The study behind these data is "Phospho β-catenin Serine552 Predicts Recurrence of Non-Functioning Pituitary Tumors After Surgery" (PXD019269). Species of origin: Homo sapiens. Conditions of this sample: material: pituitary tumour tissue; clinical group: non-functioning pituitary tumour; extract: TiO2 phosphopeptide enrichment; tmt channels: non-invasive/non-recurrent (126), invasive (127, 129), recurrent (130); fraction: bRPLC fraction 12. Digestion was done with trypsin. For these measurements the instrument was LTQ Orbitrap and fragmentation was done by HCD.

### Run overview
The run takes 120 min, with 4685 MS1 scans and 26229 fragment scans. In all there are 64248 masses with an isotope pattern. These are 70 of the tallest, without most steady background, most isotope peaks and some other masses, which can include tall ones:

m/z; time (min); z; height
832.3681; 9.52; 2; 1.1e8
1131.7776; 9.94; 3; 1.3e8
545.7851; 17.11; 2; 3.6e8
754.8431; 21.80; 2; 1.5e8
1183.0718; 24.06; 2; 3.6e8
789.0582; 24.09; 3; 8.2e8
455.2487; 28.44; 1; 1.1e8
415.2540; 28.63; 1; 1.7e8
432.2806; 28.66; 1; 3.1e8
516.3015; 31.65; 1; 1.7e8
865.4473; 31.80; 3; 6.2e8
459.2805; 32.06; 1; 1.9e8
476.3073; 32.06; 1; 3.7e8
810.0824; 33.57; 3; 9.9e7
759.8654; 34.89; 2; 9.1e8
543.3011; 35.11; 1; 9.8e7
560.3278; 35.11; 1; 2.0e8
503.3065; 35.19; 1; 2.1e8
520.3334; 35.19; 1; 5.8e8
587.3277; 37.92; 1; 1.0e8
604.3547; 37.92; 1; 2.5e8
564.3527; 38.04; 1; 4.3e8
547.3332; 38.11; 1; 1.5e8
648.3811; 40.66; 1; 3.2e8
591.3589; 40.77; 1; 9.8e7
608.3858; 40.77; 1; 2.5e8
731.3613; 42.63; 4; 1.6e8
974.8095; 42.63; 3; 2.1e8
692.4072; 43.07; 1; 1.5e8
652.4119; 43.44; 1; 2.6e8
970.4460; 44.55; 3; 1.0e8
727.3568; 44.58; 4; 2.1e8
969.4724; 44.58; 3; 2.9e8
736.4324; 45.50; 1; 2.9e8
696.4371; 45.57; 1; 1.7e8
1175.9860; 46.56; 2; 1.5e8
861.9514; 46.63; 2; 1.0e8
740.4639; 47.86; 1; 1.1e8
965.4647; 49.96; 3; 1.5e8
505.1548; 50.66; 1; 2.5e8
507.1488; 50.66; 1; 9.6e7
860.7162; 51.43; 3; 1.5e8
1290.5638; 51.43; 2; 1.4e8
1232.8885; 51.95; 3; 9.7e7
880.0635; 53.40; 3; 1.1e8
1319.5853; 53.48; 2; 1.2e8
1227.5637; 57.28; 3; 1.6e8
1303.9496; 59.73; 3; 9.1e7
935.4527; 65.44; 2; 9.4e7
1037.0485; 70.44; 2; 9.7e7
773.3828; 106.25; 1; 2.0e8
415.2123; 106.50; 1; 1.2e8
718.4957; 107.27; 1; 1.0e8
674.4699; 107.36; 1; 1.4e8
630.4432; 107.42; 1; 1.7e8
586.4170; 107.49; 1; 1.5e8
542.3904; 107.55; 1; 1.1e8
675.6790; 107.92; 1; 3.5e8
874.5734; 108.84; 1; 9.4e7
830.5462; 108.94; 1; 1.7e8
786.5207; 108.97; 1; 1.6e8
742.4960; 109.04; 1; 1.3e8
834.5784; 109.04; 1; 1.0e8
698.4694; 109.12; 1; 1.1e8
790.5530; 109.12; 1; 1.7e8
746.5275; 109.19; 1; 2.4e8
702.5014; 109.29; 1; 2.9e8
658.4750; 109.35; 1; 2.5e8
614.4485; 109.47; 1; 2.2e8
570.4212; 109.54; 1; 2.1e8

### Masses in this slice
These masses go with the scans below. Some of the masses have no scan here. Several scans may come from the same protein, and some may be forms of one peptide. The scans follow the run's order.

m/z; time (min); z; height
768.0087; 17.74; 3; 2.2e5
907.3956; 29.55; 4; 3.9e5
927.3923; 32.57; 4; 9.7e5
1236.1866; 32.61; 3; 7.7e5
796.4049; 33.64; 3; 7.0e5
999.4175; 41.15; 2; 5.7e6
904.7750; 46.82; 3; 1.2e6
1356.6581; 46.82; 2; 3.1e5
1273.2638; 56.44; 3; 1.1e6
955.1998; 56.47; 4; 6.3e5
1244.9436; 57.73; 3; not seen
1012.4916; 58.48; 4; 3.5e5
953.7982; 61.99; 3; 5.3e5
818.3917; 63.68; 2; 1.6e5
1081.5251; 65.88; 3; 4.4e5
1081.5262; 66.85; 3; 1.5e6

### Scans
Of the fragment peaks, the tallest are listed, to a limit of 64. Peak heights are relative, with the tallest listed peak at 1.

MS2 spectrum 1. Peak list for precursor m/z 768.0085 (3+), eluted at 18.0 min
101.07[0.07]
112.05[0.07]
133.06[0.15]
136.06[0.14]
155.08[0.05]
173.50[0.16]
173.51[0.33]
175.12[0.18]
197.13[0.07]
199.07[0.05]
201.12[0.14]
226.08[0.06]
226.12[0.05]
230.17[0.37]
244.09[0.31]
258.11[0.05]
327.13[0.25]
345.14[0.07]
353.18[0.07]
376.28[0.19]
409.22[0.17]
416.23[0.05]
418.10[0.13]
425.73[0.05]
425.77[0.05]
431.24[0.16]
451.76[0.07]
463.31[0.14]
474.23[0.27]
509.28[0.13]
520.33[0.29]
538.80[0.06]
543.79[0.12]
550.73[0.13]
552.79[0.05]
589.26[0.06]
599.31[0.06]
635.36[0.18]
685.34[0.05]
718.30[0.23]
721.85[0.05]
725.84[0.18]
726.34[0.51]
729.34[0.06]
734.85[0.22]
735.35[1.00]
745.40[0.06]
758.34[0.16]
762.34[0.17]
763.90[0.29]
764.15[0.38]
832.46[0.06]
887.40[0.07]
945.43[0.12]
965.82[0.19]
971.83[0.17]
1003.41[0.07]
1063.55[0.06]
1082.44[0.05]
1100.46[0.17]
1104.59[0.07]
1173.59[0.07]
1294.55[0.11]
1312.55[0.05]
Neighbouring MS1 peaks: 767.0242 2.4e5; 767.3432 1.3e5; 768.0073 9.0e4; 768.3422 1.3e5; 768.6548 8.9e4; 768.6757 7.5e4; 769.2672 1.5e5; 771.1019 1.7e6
Putative peptide: [+229.1629]-RSSQELSSPGS[+79.9663]DSEDAGGAR
Confidence: 0.90
Protein: C-Jun-amino-terminal kinase-interacting protein 2 (MAPK8IP2, Q13387)
What each peak is:
mz,ion
101.07,immonium Q
175.12,y1+
230.17,tag ion
244.09,int(DAG)
327.13,int(SQE-H2O)
345.14,int(SQE)
409.22,b5++
431.24,y5+
509.28,b7++
543.79,b8-H2O++
550.73,y12-H3PO4++
552.79,b8++
721.85,b12-H3PO4++
735.35,prec-H3PO4+++
762.34,y8+
887.40,b15-H3PO4++
1003.41,y11-H3PO4+
1100.46,y12-H3PO4+
1104.59,b8+

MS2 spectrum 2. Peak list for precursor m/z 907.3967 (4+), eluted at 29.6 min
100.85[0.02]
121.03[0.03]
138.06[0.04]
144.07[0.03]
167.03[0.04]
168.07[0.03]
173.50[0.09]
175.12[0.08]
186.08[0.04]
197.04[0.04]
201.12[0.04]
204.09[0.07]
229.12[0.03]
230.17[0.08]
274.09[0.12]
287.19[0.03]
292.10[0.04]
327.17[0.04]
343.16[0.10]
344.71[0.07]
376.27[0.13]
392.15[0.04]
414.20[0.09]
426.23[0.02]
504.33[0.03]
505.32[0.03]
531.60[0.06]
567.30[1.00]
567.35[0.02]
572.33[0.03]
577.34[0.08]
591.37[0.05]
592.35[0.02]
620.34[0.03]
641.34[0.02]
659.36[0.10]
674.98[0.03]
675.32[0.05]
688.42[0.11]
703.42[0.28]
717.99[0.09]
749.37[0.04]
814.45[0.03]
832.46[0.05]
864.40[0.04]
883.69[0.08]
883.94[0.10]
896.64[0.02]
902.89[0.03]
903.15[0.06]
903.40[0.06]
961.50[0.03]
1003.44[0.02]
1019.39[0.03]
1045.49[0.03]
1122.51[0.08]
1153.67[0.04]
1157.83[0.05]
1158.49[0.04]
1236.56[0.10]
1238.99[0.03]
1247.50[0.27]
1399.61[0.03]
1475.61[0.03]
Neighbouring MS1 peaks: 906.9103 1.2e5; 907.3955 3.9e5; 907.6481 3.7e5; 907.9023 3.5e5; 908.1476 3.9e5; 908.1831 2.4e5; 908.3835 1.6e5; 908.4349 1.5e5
Putative peptide: [+229.1629]-GPTSSPC[+57.0215]EEEGDEGEEDRTSDLRDEASSVTR
Confidence: 0.90
Protein: Zinc finger CCCH domain-containing protein 18 (ZC3H18, Q86VM9)
What each peak is:
mz,ion
175.12,y1+
201.12,int(VT)
229.12,int(DL)
230.17,tag ion
287.19,b1+
531.60,y14+++
567.30,y10++
572.33,b4+
620.34,y6+
641.34,b5-H2O+
659.36,b5+
674.98,y18+++
675.32,y18+++ iso1
717.99,y19+++
749.37,y7+
864.40,y8+
902.89,prec-H2O++++
903.15,prec-NH3++++
903.40,prec-NH3++++ iso1
1045.49,b8+
1238.99,b21-NH3++
1247.50,b21++
1475.61,b12+

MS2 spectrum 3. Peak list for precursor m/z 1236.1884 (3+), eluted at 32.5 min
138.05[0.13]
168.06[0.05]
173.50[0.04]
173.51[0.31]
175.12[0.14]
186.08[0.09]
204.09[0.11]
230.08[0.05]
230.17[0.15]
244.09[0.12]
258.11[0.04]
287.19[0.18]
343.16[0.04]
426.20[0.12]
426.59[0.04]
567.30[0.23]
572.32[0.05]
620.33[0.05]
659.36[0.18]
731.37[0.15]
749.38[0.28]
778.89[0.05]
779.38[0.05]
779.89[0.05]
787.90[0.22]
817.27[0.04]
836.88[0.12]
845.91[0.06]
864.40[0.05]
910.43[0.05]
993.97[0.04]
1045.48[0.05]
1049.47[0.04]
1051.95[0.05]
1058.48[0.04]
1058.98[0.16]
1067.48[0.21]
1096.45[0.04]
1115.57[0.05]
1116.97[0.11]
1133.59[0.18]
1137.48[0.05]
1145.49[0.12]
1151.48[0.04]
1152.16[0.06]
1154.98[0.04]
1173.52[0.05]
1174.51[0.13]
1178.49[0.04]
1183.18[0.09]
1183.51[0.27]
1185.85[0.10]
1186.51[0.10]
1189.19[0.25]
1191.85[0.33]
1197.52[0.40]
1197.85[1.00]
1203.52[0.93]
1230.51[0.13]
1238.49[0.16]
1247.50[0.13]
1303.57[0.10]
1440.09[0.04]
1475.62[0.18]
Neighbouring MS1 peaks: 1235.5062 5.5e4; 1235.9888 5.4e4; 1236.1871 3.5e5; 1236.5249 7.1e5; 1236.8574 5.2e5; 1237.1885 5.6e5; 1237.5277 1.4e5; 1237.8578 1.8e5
Against scan 2, the neutral mass is about 79.99 Da heavier. The peaks in common include scan 2's b5+, b8+, b12+, y1+, y6+, y7+, y8+ and y10++.
Putative peptide: [+229.1629]-GPTSSPC[+57.0215]EEEGDEGEEDRTS[+79.9663]DLRDEASSVTR
Confidence: 0.50
Competing matches: [+229.1629]-GPTSSPC[+57.0215]EEEGDEGEEDRT[+79.9663]SDLRDEASSVTR, probability 0.40
Same sequence; the site is what is uncertain.
Protein: Zinc finger CCCH domain-containing protein 18 (ZC3H18, Q86VM9)
What each peak is under the best match:
mz,ion
175.12,y1+
230.17,tag ion
287.19,b1+
567.30,y10++
572.32,b4+
620.33,y6+
659.36,b5+
731.37,y7-H2O+
749.38,y7+
787.90,y14-H3PO4++
836.88,y14++
864.40,y8+
1045.48,b8+
1051.95,y18++
1067.48,y19-H3PO4++
1115.57,y10-H2O+
1133.59,y10+
1137.48,b19-H2O++
1174.51,b9+
1203.52,prec-H3PO4+++
1230.51,prec-NH3+++
1238.49,b21-H3PO4++
1303.57,b10+
1475.62,b12+

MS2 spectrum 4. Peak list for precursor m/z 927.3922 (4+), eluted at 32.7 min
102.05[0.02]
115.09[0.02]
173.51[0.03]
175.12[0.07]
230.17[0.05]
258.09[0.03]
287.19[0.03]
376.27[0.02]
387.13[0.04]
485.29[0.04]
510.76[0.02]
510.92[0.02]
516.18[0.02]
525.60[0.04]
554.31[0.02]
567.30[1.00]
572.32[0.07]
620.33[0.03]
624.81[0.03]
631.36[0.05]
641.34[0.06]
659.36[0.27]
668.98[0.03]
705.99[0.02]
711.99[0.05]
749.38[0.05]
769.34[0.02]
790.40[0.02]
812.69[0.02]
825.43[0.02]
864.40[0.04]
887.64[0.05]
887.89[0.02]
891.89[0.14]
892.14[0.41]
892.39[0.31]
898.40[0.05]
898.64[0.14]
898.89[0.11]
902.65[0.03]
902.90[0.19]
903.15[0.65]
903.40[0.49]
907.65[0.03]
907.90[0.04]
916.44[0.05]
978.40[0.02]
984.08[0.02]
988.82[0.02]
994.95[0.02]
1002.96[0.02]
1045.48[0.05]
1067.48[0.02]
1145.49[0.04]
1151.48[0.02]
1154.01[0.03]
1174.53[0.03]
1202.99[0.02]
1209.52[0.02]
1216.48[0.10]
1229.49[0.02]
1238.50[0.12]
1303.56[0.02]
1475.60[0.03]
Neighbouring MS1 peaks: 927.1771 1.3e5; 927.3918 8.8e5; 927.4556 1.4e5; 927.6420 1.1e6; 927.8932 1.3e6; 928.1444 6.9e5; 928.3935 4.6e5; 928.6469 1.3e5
Compared with scan 2, the neutral mass is about 79.98 Da heavier. Shared peaks include that scan's b5+, b8+, b12+, y1+, y6+, y7+, y8+ and y10++.
Putative peptide: [+229.1629]-GPTSSPC[+57.0215]EEEGDEGEEDRTS[+79.9663]DLRDEASSVTR
Confidence: 0.65
Competing matches: [+229.1629]-GPTSSPC[+57.0215]EEEGDEGEEDRT[+79.9663]SDLRDEASSVTR, probability 0.35
Same sequence; the site is what is uncertain.
Protein: Zinc finger CCCH domain-containing protein 18 (ZC3H18, Q86VM9)
What each peak is under the best match:
mz,ion
102.05,immonium E
175.12,y1+
230.17,tag ion
258.09,int(PC[+57.0215])
287.19,b1+
387.13,int(PC[+57.0215]E)
485.29,b3+
510.76,y9++
516.18,int(PC[+57.0215]EE)
554.31,b4-H2O+
567.30,y10++
572.32,b4+
620.33,y6+
624.81,y11++
631.36,a5+
641.34,b5-H2O+
659.36,b5+
749.38,y7+
864.40,y8+
902.90,prec-H3PO4++++
903.15,prec-H3PO4++++ iso1
903.40,prec-H3PO4++++ iso2
916.44,b7+
1002.96,y18-H3PO4++
1045.48,b8+
1067.48,y19-H3PO4++
1174.53,b9+
1238.50,b21-H3PO4++
1303.56,b10+
1475.60,b12+

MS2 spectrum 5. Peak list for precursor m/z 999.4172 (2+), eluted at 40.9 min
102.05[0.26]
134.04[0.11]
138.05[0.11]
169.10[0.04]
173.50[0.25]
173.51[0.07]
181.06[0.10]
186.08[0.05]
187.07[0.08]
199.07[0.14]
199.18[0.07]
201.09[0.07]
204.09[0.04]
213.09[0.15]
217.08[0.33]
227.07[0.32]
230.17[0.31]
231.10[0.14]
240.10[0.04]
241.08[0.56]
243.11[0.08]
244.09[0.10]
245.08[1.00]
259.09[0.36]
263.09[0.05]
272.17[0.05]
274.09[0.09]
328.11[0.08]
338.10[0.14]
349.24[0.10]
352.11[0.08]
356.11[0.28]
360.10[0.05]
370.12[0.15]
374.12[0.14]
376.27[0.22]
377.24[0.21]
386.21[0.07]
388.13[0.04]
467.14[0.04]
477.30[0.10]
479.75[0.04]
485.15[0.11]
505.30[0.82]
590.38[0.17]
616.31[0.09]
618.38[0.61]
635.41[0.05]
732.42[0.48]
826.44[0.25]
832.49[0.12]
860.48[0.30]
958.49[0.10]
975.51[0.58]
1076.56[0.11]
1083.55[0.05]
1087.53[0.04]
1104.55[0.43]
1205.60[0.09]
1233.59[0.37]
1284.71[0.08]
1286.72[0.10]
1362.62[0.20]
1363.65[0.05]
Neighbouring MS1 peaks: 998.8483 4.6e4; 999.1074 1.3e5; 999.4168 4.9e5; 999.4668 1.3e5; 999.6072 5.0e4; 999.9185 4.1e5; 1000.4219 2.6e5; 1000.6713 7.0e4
Putative peptide: [+229.1629]-FQINQDEEEEEDED
Confidence: 0.99
Protein: Large ribosomal subunit protein eL22 (RPL22, P35268)
What each peak is:
mz,ion
102.05,immonium E
134.04,y1+
230.17,tag ion
231.10,int(EE-CO)
241.08,int(EE-H2O)
243.11,int(NQ)
244.09,int(QD)
245.08,y2-H2O+
259.09,int(EE)
263.09,y2+
349.24,a1+
356.11,int(DEE-H2O)
360.10,y3-H2O+
370.12,int(EEE-H2O)
374.12,int(DEE)
377.24,b1+
388.13,int(EEE)
477.30,a2+
505.30,b2+
590.38,a3+
618.38,b3+
732.42,b4+
832.49,a5+
860.48,b5+
958.49,b6-NH3+
975.51,b6+
1076.56,a7+
1087.53,b7-NH3+
1104.55,b7+
1205.60,a8+
1233.59,b8+
1362.62,b9+

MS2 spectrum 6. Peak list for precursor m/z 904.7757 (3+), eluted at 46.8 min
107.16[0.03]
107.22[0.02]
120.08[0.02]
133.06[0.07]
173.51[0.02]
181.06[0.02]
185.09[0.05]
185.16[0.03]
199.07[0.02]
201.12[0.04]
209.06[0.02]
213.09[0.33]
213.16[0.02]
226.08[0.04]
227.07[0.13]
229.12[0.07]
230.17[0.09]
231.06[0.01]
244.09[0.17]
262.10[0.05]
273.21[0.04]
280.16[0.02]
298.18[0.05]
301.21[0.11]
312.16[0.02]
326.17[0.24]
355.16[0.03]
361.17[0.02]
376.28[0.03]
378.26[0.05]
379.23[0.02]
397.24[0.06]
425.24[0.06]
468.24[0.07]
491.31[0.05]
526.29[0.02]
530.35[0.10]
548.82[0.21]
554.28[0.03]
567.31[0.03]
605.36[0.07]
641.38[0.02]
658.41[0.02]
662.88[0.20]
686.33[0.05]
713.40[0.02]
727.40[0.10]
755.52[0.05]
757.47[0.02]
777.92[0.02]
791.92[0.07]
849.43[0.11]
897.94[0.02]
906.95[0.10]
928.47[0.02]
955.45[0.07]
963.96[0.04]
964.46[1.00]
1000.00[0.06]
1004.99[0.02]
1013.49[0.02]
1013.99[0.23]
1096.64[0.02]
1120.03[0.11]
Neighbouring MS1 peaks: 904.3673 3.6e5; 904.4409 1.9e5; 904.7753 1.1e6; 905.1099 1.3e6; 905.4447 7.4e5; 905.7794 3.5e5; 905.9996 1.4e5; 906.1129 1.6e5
Putative peptide: [+229.1629]-APK[+229.1629]PEDIDEEDDDVPDLVEN
Confidence: 0.99
Protein: Transcription factor BTF3 homolog 4 (BTF3L4, Q96K17)
What each peak is:
mz,ion
133.06,y1+
185.09,int(PD-CO)
185.16,int(LV-CO)
201.12,int(DI-CO)
213.09,int(PD)
213.16,int(LV)
229.12,int(DI)
230.17,tag ion
231.06,int(DD)
244.09,y2-H2O+
262.10,y2+
273.21,a1+
301.21,b1+
312.16,int(DVP)
326.17,int(PDL)
361.17,y3+
378.26,b3++
425.24,int(VPDL)
491.31,b5++
548.82,b6++
554.28,int(PDLVE)
605.36,b7++
662.88,b8++
686.33,y6+
727.40,b9++
755.52,b3+
791.92,b10++
849.43,b11++
897.94,b12-H2O++
906.95,b12++
955.45,b13-H2O++
964.46,b13++
1004.99,b14-H2O++
1013.99,b14++
1096.64,b6+
1120.03,b16++

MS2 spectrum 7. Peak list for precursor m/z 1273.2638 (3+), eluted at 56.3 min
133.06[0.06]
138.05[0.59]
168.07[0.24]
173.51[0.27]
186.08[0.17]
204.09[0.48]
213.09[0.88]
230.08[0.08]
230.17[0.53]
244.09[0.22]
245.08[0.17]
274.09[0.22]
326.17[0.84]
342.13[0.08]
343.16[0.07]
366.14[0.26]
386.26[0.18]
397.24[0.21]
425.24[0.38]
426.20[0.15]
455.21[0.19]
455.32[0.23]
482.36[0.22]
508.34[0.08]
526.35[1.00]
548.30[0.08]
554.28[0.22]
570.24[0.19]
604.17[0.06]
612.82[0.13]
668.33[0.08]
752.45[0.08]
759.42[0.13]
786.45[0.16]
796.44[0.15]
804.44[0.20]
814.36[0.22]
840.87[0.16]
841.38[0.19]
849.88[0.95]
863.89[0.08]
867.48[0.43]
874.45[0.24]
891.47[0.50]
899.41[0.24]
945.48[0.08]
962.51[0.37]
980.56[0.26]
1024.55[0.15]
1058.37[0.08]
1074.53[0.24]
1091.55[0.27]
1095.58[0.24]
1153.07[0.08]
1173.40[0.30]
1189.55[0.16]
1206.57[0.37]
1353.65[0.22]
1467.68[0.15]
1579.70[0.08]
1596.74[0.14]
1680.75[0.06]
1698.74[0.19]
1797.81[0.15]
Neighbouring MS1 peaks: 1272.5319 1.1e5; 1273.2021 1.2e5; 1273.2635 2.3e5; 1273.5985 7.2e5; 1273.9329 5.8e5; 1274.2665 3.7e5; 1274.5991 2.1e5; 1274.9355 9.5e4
Putative peptide: APK[+229.1629]PEDIDEEDDDVPDLVENFDEASK[+229.1629]NEAN
Confidence: 0.95
Protein: Transcription factor BTF3 homolog 4 (BTF3L4, Q96K17)
What each peak is:
mz,ion
133.06,y1+
213.09,int(PD)
230.17,tag ion
244.09,int(EN)
245.08,int(ED)
326.17,int(PDL)
342.13,int(PED)
343.16,int(VEN)
425.24,b6-H2O++
455.21,int(PEDI)
455.32,int(PK[+229.1629])
508.34,b3-H2O+
526.35,b3+
548.30,b8++
554.28,int(PDLVE)
570.24,int(PEDID)
612.82,b9++
668.33,b10-H2O++
752.45,b5+
796.44,int(PK[+229.1629]PED)
804.44,y5+
840.87,b13-H2O++
841.38,b13-H2O++ iso1
849.88,b13++
867.48,b6+
874.45,y6-NH3+
891.47,y6+
899.41,b14++
945.48,y7-NH3+
962.51,y7+
980.56,b7+
1074.53,y8-NH3+
1091.55,y8+
1095.58,b8+
1189.55,y9-NH3+
1206.57,y9+
1467.68,y11+
1579.70,y12-NH3+
1596.74,y12+
1680.75,b13-H2O+
1698.74,b13+
1797.81,b14+

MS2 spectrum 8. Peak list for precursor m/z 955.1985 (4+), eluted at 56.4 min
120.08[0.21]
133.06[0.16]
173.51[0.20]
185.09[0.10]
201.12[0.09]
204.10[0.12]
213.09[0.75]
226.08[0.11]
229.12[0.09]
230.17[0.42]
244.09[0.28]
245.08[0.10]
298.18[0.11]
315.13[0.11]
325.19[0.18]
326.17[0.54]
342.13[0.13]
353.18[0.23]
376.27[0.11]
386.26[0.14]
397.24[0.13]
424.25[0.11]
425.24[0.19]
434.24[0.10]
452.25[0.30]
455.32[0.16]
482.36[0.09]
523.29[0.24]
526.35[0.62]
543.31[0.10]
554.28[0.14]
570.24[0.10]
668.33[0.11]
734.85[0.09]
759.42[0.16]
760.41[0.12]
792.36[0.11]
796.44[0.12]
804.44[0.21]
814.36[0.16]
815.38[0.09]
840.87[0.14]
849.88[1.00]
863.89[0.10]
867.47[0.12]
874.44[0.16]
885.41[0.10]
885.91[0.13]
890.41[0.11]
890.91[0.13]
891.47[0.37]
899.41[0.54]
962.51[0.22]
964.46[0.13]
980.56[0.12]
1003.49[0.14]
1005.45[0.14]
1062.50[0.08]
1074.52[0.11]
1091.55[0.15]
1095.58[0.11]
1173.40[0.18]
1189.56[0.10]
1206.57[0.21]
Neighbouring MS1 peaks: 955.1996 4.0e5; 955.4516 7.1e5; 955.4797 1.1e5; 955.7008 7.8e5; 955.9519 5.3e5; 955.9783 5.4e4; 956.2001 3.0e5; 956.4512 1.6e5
Same neutral mass as scan 7, at another charge and at about the same time. Recurring here: that scan's b13++, b14++, y1+, y5+, y6+, y7+, y8+ and y9+.
Putative peptide: APK[+229.1629]PEDIDEEDDDVPDLVENFDEASK[+229.1629]NEAN
Confidence: 0.99
Protein: Transcription factor BTF3 homolog 4 (BTF3L4, Q96K17)
What each peak is:
mz,ion
120.08,immonium F
133.06,y1+
185.09,int(PD-CO)
201.12,int(DI-CO)
204.10,y2+
213.09,int(PD)
226.08,int(EN-H2O)
229.12,int(DI)
230.17,tag ion
244.09,int(EN)
245.08,int(ED)
315.13,y3-H2O+
326.17,int(PDL)
342.13,int(PED)
425.24,b6-H2O++
434.24,b6++
455.32,int(PK[+229.1629])
526.35,b3+
554.28,int(PDLVE)
570.24,int(PEDID)
668.33,int(PDLVEN)
734.85,b11++
792.36,b12++
796.44,int(PK[+229.1629]PED)
804.44,y5+
840.87,b13-H2O++
849.88,b13++
867.47,b6+
874.44,y6-NH3+
890.41,b14-H2O++
890.91,b14-H2O++ iso1
891.47,y6+
899.41,b14++
962.51,y7+
980.56,b7+
1005.45,b16++
1074.52,y8-NH3+
1091.55,y8+
1095.58,b8+
1189.56,y9-NH3+
1206.57,y9+

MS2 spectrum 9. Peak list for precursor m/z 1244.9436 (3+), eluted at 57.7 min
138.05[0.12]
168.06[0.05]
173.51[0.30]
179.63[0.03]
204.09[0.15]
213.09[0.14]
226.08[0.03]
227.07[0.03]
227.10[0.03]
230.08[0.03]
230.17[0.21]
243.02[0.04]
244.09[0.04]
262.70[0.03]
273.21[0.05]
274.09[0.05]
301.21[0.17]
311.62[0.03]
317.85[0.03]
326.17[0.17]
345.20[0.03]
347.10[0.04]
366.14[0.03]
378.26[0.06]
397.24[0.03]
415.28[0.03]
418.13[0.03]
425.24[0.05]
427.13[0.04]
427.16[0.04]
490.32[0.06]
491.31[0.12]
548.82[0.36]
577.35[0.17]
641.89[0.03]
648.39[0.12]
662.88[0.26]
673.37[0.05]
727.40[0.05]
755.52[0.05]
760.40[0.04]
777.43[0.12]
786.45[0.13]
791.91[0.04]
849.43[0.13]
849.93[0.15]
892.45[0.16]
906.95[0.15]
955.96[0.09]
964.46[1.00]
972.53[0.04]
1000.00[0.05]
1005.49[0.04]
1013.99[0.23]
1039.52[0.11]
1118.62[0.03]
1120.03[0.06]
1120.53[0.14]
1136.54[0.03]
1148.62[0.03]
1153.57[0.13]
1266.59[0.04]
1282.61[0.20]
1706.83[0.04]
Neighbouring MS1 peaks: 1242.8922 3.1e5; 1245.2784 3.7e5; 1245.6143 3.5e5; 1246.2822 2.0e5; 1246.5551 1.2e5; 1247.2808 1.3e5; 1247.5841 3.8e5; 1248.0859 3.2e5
Against scan 6, the neutral mass is about 1020.50 Da heavier. Shared peaks include scan 6's b8++, b9++, b10++, b11++, b12++, b13++, b14++ and b16++. Shifted by that mass: scan 6's y1+ to 1153.57 (y8+ here), y2+ to 1282.61 (y9+ here), y6+ to 1706.83 (y13+ here).
Putative peptide: [+229.1629]-APK[+229.1629]PEDIDEEDDDVPDLVENFDEASK[+229.1629]N
Confidence: 0.99
Protein: Transcription factor BTF3 homolog 4 (BTF3L4, Q96K17)
What each peak is:
mz,ion
213.09,int(PD)
226.08,int(EN-H2O)
227.10,int(PE)
230.17,tag ion
244.09,int(EN)
273.21,a1+
301.21,b1+
326.17,int(PDL)
378.26,b3++
425.24,int(VPDL)
490.32,y2+
491.31,b5++
548.82,b6++
577.35,y3+
648.39,y4+
662.88,b8++
727.40,b9++
755.52,b3+
760.40,y5-NH3+
777.43,y5+
791.91,b10++
849.43,b11++
849.93,b11++ iso1
892.45,y6+
906.95,b12++
964.46,b13++
1005.49,b14-NH3++
1013.99,b14++
1039.52,y7+
1120.03,b16++
1120.53,b16++ iso1
1136.54,y8-NH3+
1153.57,y8+
1282.61,y9+
1706.83,y13+

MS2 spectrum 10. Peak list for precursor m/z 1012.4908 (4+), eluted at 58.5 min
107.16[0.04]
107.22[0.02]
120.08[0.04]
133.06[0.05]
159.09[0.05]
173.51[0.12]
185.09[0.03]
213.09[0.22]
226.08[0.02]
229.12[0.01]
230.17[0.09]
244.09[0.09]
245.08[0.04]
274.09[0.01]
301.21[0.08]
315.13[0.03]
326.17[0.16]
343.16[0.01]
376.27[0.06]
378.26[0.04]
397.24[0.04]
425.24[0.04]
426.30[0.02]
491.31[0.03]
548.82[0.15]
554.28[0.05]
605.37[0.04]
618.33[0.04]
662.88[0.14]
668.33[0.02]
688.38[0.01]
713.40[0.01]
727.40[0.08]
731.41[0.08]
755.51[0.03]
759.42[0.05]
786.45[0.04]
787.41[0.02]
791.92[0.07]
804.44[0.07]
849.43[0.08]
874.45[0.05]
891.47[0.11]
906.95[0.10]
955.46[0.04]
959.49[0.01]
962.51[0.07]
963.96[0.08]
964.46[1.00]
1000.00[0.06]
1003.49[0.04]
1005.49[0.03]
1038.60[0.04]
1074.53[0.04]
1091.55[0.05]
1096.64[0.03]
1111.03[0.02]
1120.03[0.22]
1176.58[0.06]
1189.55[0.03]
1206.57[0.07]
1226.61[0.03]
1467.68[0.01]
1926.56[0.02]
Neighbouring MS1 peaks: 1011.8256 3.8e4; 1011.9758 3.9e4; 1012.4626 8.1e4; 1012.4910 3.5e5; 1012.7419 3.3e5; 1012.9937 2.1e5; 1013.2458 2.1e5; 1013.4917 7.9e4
Against scan 7, this peptide measures about 229.16 Da heavier. Shared peaks include that scan's y1+, y5+, y6+, y7+, y8+, y9+ and y11+. Moved by the same mass, divided by the ion's charge: scan 7's b3+ to 755.51, b6+ to 1096.64, b8++ to 662.88, b9++ to 727.40, b13++ to 964.46.
Putative peptide: [+229.1629]-APK[+229.1629]PEDIDEEDDDVPDLVENFDEASK[+229.1629]NEAN
Confidence: 0.98
Protein: Transcription factor BTF3 homolog 4 (BTF3L4, Q96K17)
What each peak is:
mz,ion
120.08,immonium F
133.06,y1+
185.09,int(PD-CO)
213.09,int(PD)
226.08,int(EN-H2O)
229.12,int(DI)
230.17,tag ion
244.09,int(EN)
245.08,int(ED)
301.21,b1+
315.13,y3-H2O+
326.17,int(PDL)
343.16,int(VEN)
378.26,b3++
425.24,int(VPDL)
491.31,b5++
548.82,b6++
554.28,int(PDLVE)
605.37,b7++
662.88,b8++
668.33,y10-H2O++
688.38,int(SK[+229.1629]NE)
727.40,b9++
755.51,b3+
787.41,y5-NH3+
791.92,b10++
804.44,y5+
849.43,b11++
874.45,y6-NH3+
891.47,y6+
906.95,b12++
955.46,b13-H2O++
962.51,y7+
964.46,b13++
1005.49,b14-NH3++
1074.53,y8-NH3+
1091.55,y8+
1096.64,b6+
1111.03,b16-H2O++
1120.03,b16++
1176.58,b17++
1189.55,y9-NH3+
1206.57,y9+
1467.68,y11+

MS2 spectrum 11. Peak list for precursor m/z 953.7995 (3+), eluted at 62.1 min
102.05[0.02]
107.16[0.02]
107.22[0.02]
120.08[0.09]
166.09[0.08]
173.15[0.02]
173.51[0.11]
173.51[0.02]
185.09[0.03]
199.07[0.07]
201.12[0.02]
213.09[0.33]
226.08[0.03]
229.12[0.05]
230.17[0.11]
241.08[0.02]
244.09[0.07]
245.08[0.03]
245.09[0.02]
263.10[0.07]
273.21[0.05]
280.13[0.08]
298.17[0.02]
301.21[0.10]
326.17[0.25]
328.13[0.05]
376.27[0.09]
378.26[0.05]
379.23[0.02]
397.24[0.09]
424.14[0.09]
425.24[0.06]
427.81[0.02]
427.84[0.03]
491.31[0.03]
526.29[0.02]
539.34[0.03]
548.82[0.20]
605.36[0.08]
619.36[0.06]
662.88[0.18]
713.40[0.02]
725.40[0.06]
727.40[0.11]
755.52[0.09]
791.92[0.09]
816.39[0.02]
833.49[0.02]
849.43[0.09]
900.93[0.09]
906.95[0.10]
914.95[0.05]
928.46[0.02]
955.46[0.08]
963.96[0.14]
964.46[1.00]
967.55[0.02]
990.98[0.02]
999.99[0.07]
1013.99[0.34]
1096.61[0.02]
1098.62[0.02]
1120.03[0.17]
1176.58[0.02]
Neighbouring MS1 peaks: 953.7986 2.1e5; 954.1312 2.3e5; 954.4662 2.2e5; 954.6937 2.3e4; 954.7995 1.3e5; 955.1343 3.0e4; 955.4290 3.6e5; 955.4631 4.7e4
Relative to scan 6, the neutral mass is about 147.07 Da heavier. Shared peaks include scan 6's b8++, b9++, b10++, b11++, b12++, b13++, b14++ and b16++. Moved by the same mass: scan 6's y1+ to 280.13 (y2+ here).
Putative peptide: [+229.1629]-APK[+229.1629]PEDIDEEDDDVPDLVENF
Confidence: 0.99
Protein: Transcription factor BTF3 homolog 4 (BTF3L4, Q96K17)
What each peak is:
mz,ion
102.05,immonium E
120.08,immonium F
166.09,y1+
185.09,int(PD-CO)
201.12,int(DI-CO)
213.09,int(PD)
226.08,int(EN-H2O)
229.12,int(DI)
230.17,tag ion
244.09,int(EN)
245.08,int(ED)
263.10,y2-NH3+
273.21,a1+
280.13,y2+
301.21,b1+
326.17,int(PDL)
378.26,b3++
425.24,int(VPDL)
491.31,b5++
548.82,b6++
605.36,b7++
662.88,b8++
727.40,b9++
755.52,b3+
791.92,b10++
849.43,b11++
906.95,b12++
955.46,b13-H2O++
964.46,b13++
1013.99,b14++
1120.03,b16++
1176.58,b17++

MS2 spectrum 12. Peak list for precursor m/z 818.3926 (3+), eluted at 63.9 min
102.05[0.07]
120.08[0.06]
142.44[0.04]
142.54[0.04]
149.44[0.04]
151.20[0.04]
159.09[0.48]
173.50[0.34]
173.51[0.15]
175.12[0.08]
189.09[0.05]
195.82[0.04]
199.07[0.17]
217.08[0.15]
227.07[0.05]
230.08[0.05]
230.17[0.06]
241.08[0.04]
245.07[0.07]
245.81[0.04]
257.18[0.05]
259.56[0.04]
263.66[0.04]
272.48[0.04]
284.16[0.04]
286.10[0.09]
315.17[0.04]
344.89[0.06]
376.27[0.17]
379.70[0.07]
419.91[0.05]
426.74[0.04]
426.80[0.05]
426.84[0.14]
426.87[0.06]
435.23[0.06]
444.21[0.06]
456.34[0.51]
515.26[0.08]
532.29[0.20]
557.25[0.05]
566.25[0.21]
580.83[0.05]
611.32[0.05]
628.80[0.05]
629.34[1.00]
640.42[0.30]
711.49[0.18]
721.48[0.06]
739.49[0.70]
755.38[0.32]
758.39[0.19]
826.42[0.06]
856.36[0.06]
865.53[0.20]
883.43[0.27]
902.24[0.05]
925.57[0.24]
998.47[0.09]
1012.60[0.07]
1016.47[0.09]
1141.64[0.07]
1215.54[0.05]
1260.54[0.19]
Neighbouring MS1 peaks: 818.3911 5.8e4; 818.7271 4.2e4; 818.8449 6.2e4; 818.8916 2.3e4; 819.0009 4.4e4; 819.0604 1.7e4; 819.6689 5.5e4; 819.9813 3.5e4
Putative peptide: [+229.1629]-LLPSVWSESEDGAGS[+79.9663]PPPYR
Confidence: 0.99
Protein: Methyl-CpG-binding domain protein 1 (MBD1, Q9UIS9)
What each peak is:
mz,ion
102.05,immonium E
159.09,immonium W
175.12,y1+
189.09,int(SE-CO)
199.07,int(SE-H2O)
217.08,int(SE)
227.07,int(ED-H2O)
230.17,tag ion
245.07,int(ED)
284.16,int(PSV)
315.17,y5++
435.23,y3+
456.34,b2+
515.26,y4-NH3+
532.29,y4+
629.34,y5+
640.42,b4+
711.49,a5+
721.48,b5-H2O+
739.49,b5+
755.38,y7-H3PO4+
826.42,y8-H3PO4+
883.43,y9-H3PO4+
925.57,b6+
998.47,y10-H3PO4+
1012.60,b7+
1141.64,b8+

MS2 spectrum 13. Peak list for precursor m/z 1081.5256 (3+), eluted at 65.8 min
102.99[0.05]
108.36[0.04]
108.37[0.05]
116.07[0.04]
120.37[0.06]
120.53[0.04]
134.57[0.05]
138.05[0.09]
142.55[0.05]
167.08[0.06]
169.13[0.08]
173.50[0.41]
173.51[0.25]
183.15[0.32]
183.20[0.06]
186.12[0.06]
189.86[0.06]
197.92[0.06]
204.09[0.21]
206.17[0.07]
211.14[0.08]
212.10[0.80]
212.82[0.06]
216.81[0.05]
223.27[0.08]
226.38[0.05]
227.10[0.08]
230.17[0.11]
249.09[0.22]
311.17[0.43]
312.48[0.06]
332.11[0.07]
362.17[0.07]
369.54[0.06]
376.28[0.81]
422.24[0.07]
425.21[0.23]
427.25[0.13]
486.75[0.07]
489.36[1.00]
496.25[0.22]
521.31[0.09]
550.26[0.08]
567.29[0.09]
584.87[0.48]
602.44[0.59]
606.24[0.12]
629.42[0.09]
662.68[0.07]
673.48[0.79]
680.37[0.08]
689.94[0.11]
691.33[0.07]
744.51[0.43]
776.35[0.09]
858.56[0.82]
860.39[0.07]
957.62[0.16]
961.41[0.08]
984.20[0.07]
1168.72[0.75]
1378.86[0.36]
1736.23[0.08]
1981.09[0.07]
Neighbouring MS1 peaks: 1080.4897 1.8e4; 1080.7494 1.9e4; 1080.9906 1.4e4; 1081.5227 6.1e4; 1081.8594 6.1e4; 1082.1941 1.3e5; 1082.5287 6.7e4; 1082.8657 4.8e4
Putative peptide: TM[+15.9949]LEDLGMDDEGDDDPVPLPNVNAAILK[+229.1629]
Confidence: 0.90
Protein: S-phase kinase-associated protein 1 (SKP1, P63208)
What each peak is:
mz,ion
183.15,int(PL-CO)
211.14,int(PL)
212.10,int(PN)
230.17,tag ion
249.09,b2+
311.17,int(PNV)
362.17,b3+
376.28,y1+
422.24,int(PLPN)
425.21,int(PNVN)
489.36,y2+
496.25,int(PNVNA)
521.31,int(PLPNV)
567.29,int(PNVNAA)
584.87,y9++
602.44,y3+
606.24,b5+
673.48,y4+
689.94,y11++
744.51,y5+
776.35,b7+
858.56,y6+
1168.72,y9+
1378.86,y11+

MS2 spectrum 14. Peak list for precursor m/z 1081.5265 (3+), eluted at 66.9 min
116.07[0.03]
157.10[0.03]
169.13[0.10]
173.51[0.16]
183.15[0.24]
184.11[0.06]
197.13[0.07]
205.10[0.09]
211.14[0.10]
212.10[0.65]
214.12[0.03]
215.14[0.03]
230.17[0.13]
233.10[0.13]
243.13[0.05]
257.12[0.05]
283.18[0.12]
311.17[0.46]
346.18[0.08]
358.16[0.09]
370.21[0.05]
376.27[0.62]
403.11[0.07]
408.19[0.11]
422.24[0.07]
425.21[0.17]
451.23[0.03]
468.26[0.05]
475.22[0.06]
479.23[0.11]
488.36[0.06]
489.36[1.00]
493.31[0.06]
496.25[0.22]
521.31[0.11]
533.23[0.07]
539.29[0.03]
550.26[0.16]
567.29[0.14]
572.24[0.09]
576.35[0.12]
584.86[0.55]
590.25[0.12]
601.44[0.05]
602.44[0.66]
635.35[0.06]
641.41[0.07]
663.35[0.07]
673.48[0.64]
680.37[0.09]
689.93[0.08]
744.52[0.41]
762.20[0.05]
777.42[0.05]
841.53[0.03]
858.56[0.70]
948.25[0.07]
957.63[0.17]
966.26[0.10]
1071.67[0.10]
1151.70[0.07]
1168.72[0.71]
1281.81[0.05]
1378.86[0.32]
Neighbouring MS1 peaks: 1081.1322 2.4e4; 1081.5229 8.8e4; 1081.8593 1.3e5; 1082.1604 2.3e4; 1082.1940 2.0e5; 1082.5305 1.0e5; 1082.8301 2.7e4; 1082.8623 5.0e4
The same precursor as scan 13. A modification may sit on another residue here, which would move the fragments between the two sites. The peaks in common include scan 13's y3+, y4+, y5+, y6+, y9+, y9++, y11+ and y11++.
Putative peptide: TMLEDLGM[+15.9949]DDEGDDDPVPLPNVNAAILK[+229.1629]
Confidence: 0.80
Competing matches: TMLEDLGMDDEGDDDP[+15.9949]VPLPNVNAAILK[+229.1629], probability 0.15
Same sequence; the site is what is uncertain.
Protein: S-phase kinase-associated protein 1 (SKP1, P63208)
What each peak is under the best match:
mz,ion
169.13,int(PV-CO)
183.15,int(PL-CO)
184.11,int(PN-CO)
197.13,int(PV)
205.10,a2+
211.14,int(PL)
212.10,int(PN)
214.12,int(NV)
215.14,int(LE-CO)
230.17,tag ion
233.10,b2+
243.13,int(LE)
257.12,int(NAA)
311.17,int(PNV)
346.18,b3+
358.16,int(LED)
370.21,int(NAAI)
376.27,y1+
403.11,int(GDDD)
422.24,int(PLPN)
425.21,int(PNVN)
475.22,b4+
489.36,y2+
496.25,int(PNVNA)
521.31,int(PLPNV)
567.29,int(PNVNAA)
572.24,b5-H2O+
576.35,y9-NH3++
584.86,y9++
590.25,b5+
602.44,y3+
635.35,int(PLPNVN)
641.41,y10++
673.48,y4+
689.93,y11++
744.52,y5+
841.53,y6-NH3+
858.56,y6+
957.63,y7+
1071.67,y8+
1151.70,y9-NH3+
1168.72,y9+
1281.81,y10+
1378.86,y11+

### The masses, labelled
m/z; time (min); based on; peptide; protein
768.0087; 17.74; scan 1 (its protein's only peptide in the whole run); [+229.1629]-RSSQELSSPGS[+79.9663]DSEDAGGAR; MAPK8IP2 (rests on one peptide)
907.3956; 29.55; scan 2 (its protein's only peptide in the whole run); [+229.1629]-GPTSSPC[+57.0215]EEEGDEGEEDRTSDLRDEASSVTR; ZC3H18 (rests on one peptide)
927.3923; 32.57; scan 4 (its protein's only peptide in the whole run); [+229.1629]-GPTSSPC[+57.0215]EEEGDEGEEDRTS[+79.9663]DLRDEASSVTR (site uncertain); ZC3H18 (rests on one peptide)
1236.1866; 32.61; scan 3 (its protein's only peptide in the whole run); [+229.1629]-GPTSSPC[+57.0215]EEEGDEGEEDRTS[+79.9663]DLRDEASSVTR (site uncertain); ZC3H18 (rests on one peptide)
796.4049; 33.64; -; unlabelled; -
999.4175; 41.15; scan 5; [+229.1629]-FQINQDEEEEEDED; RPL22
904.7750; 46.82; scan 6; [+229.1629]-APK[+229.1629]PEDIDEEDDDVPDLVEN; BTF3L4
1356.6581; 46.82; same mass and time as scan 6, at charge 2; [+229.1629]-APK[+229.1629]PEDIDEEDDDVPDLVEN; BTF3L4
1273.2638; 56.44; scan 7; APK[+229.1629]PEDIDEEDDDVPDLVENFDEASK[+229.1629]NEAN; BTF3L4
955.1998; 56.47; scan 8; APK[+229.1629]PEDIDEEDDDVPDLVENFDEASK[+229.1629]NEAN; BTF3L4
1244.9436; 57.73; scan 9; [+229.1629]-APK[+229.1629]PEDIDEEDDDVPDLVENFDEASK[+229.1629]N; BTF3L4
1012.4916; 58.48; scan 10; [+229.1629]-APK[+229.1629]PEDIDEEDDDVPDLVENFDEASK[+229.1629]NEAN; BTF3L4
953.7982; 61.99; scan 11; [+229.1629]-APK[+229.1629]PEDIDEEDDDVPDLVENF; BTF3L4
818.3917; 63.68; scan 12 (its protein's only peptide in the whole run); [+229.1629]-LLPSVWSESEDGAGS[+79.9663]PPPYR; MBD1 (rests on one peptide)
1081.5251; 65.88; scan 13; TM[+15.9949]LEDLGMDDEGDDDPVPLPNVNAAILK[+229.1629]; SKP1
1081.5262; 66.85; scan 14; TMLEDLGM[+15.9949]DDEGDDDPVPLPNVNAAILK[+229.1629] (site uncertain); SKP1

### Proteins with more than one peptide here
- Scans 6, 7, 8, 9, 10 and 11: 4 peptides of Transcription factor BTF3 homolog 4 (BTF3L4, Q96K17). These scans cover residues 129-158 of its 158 residues.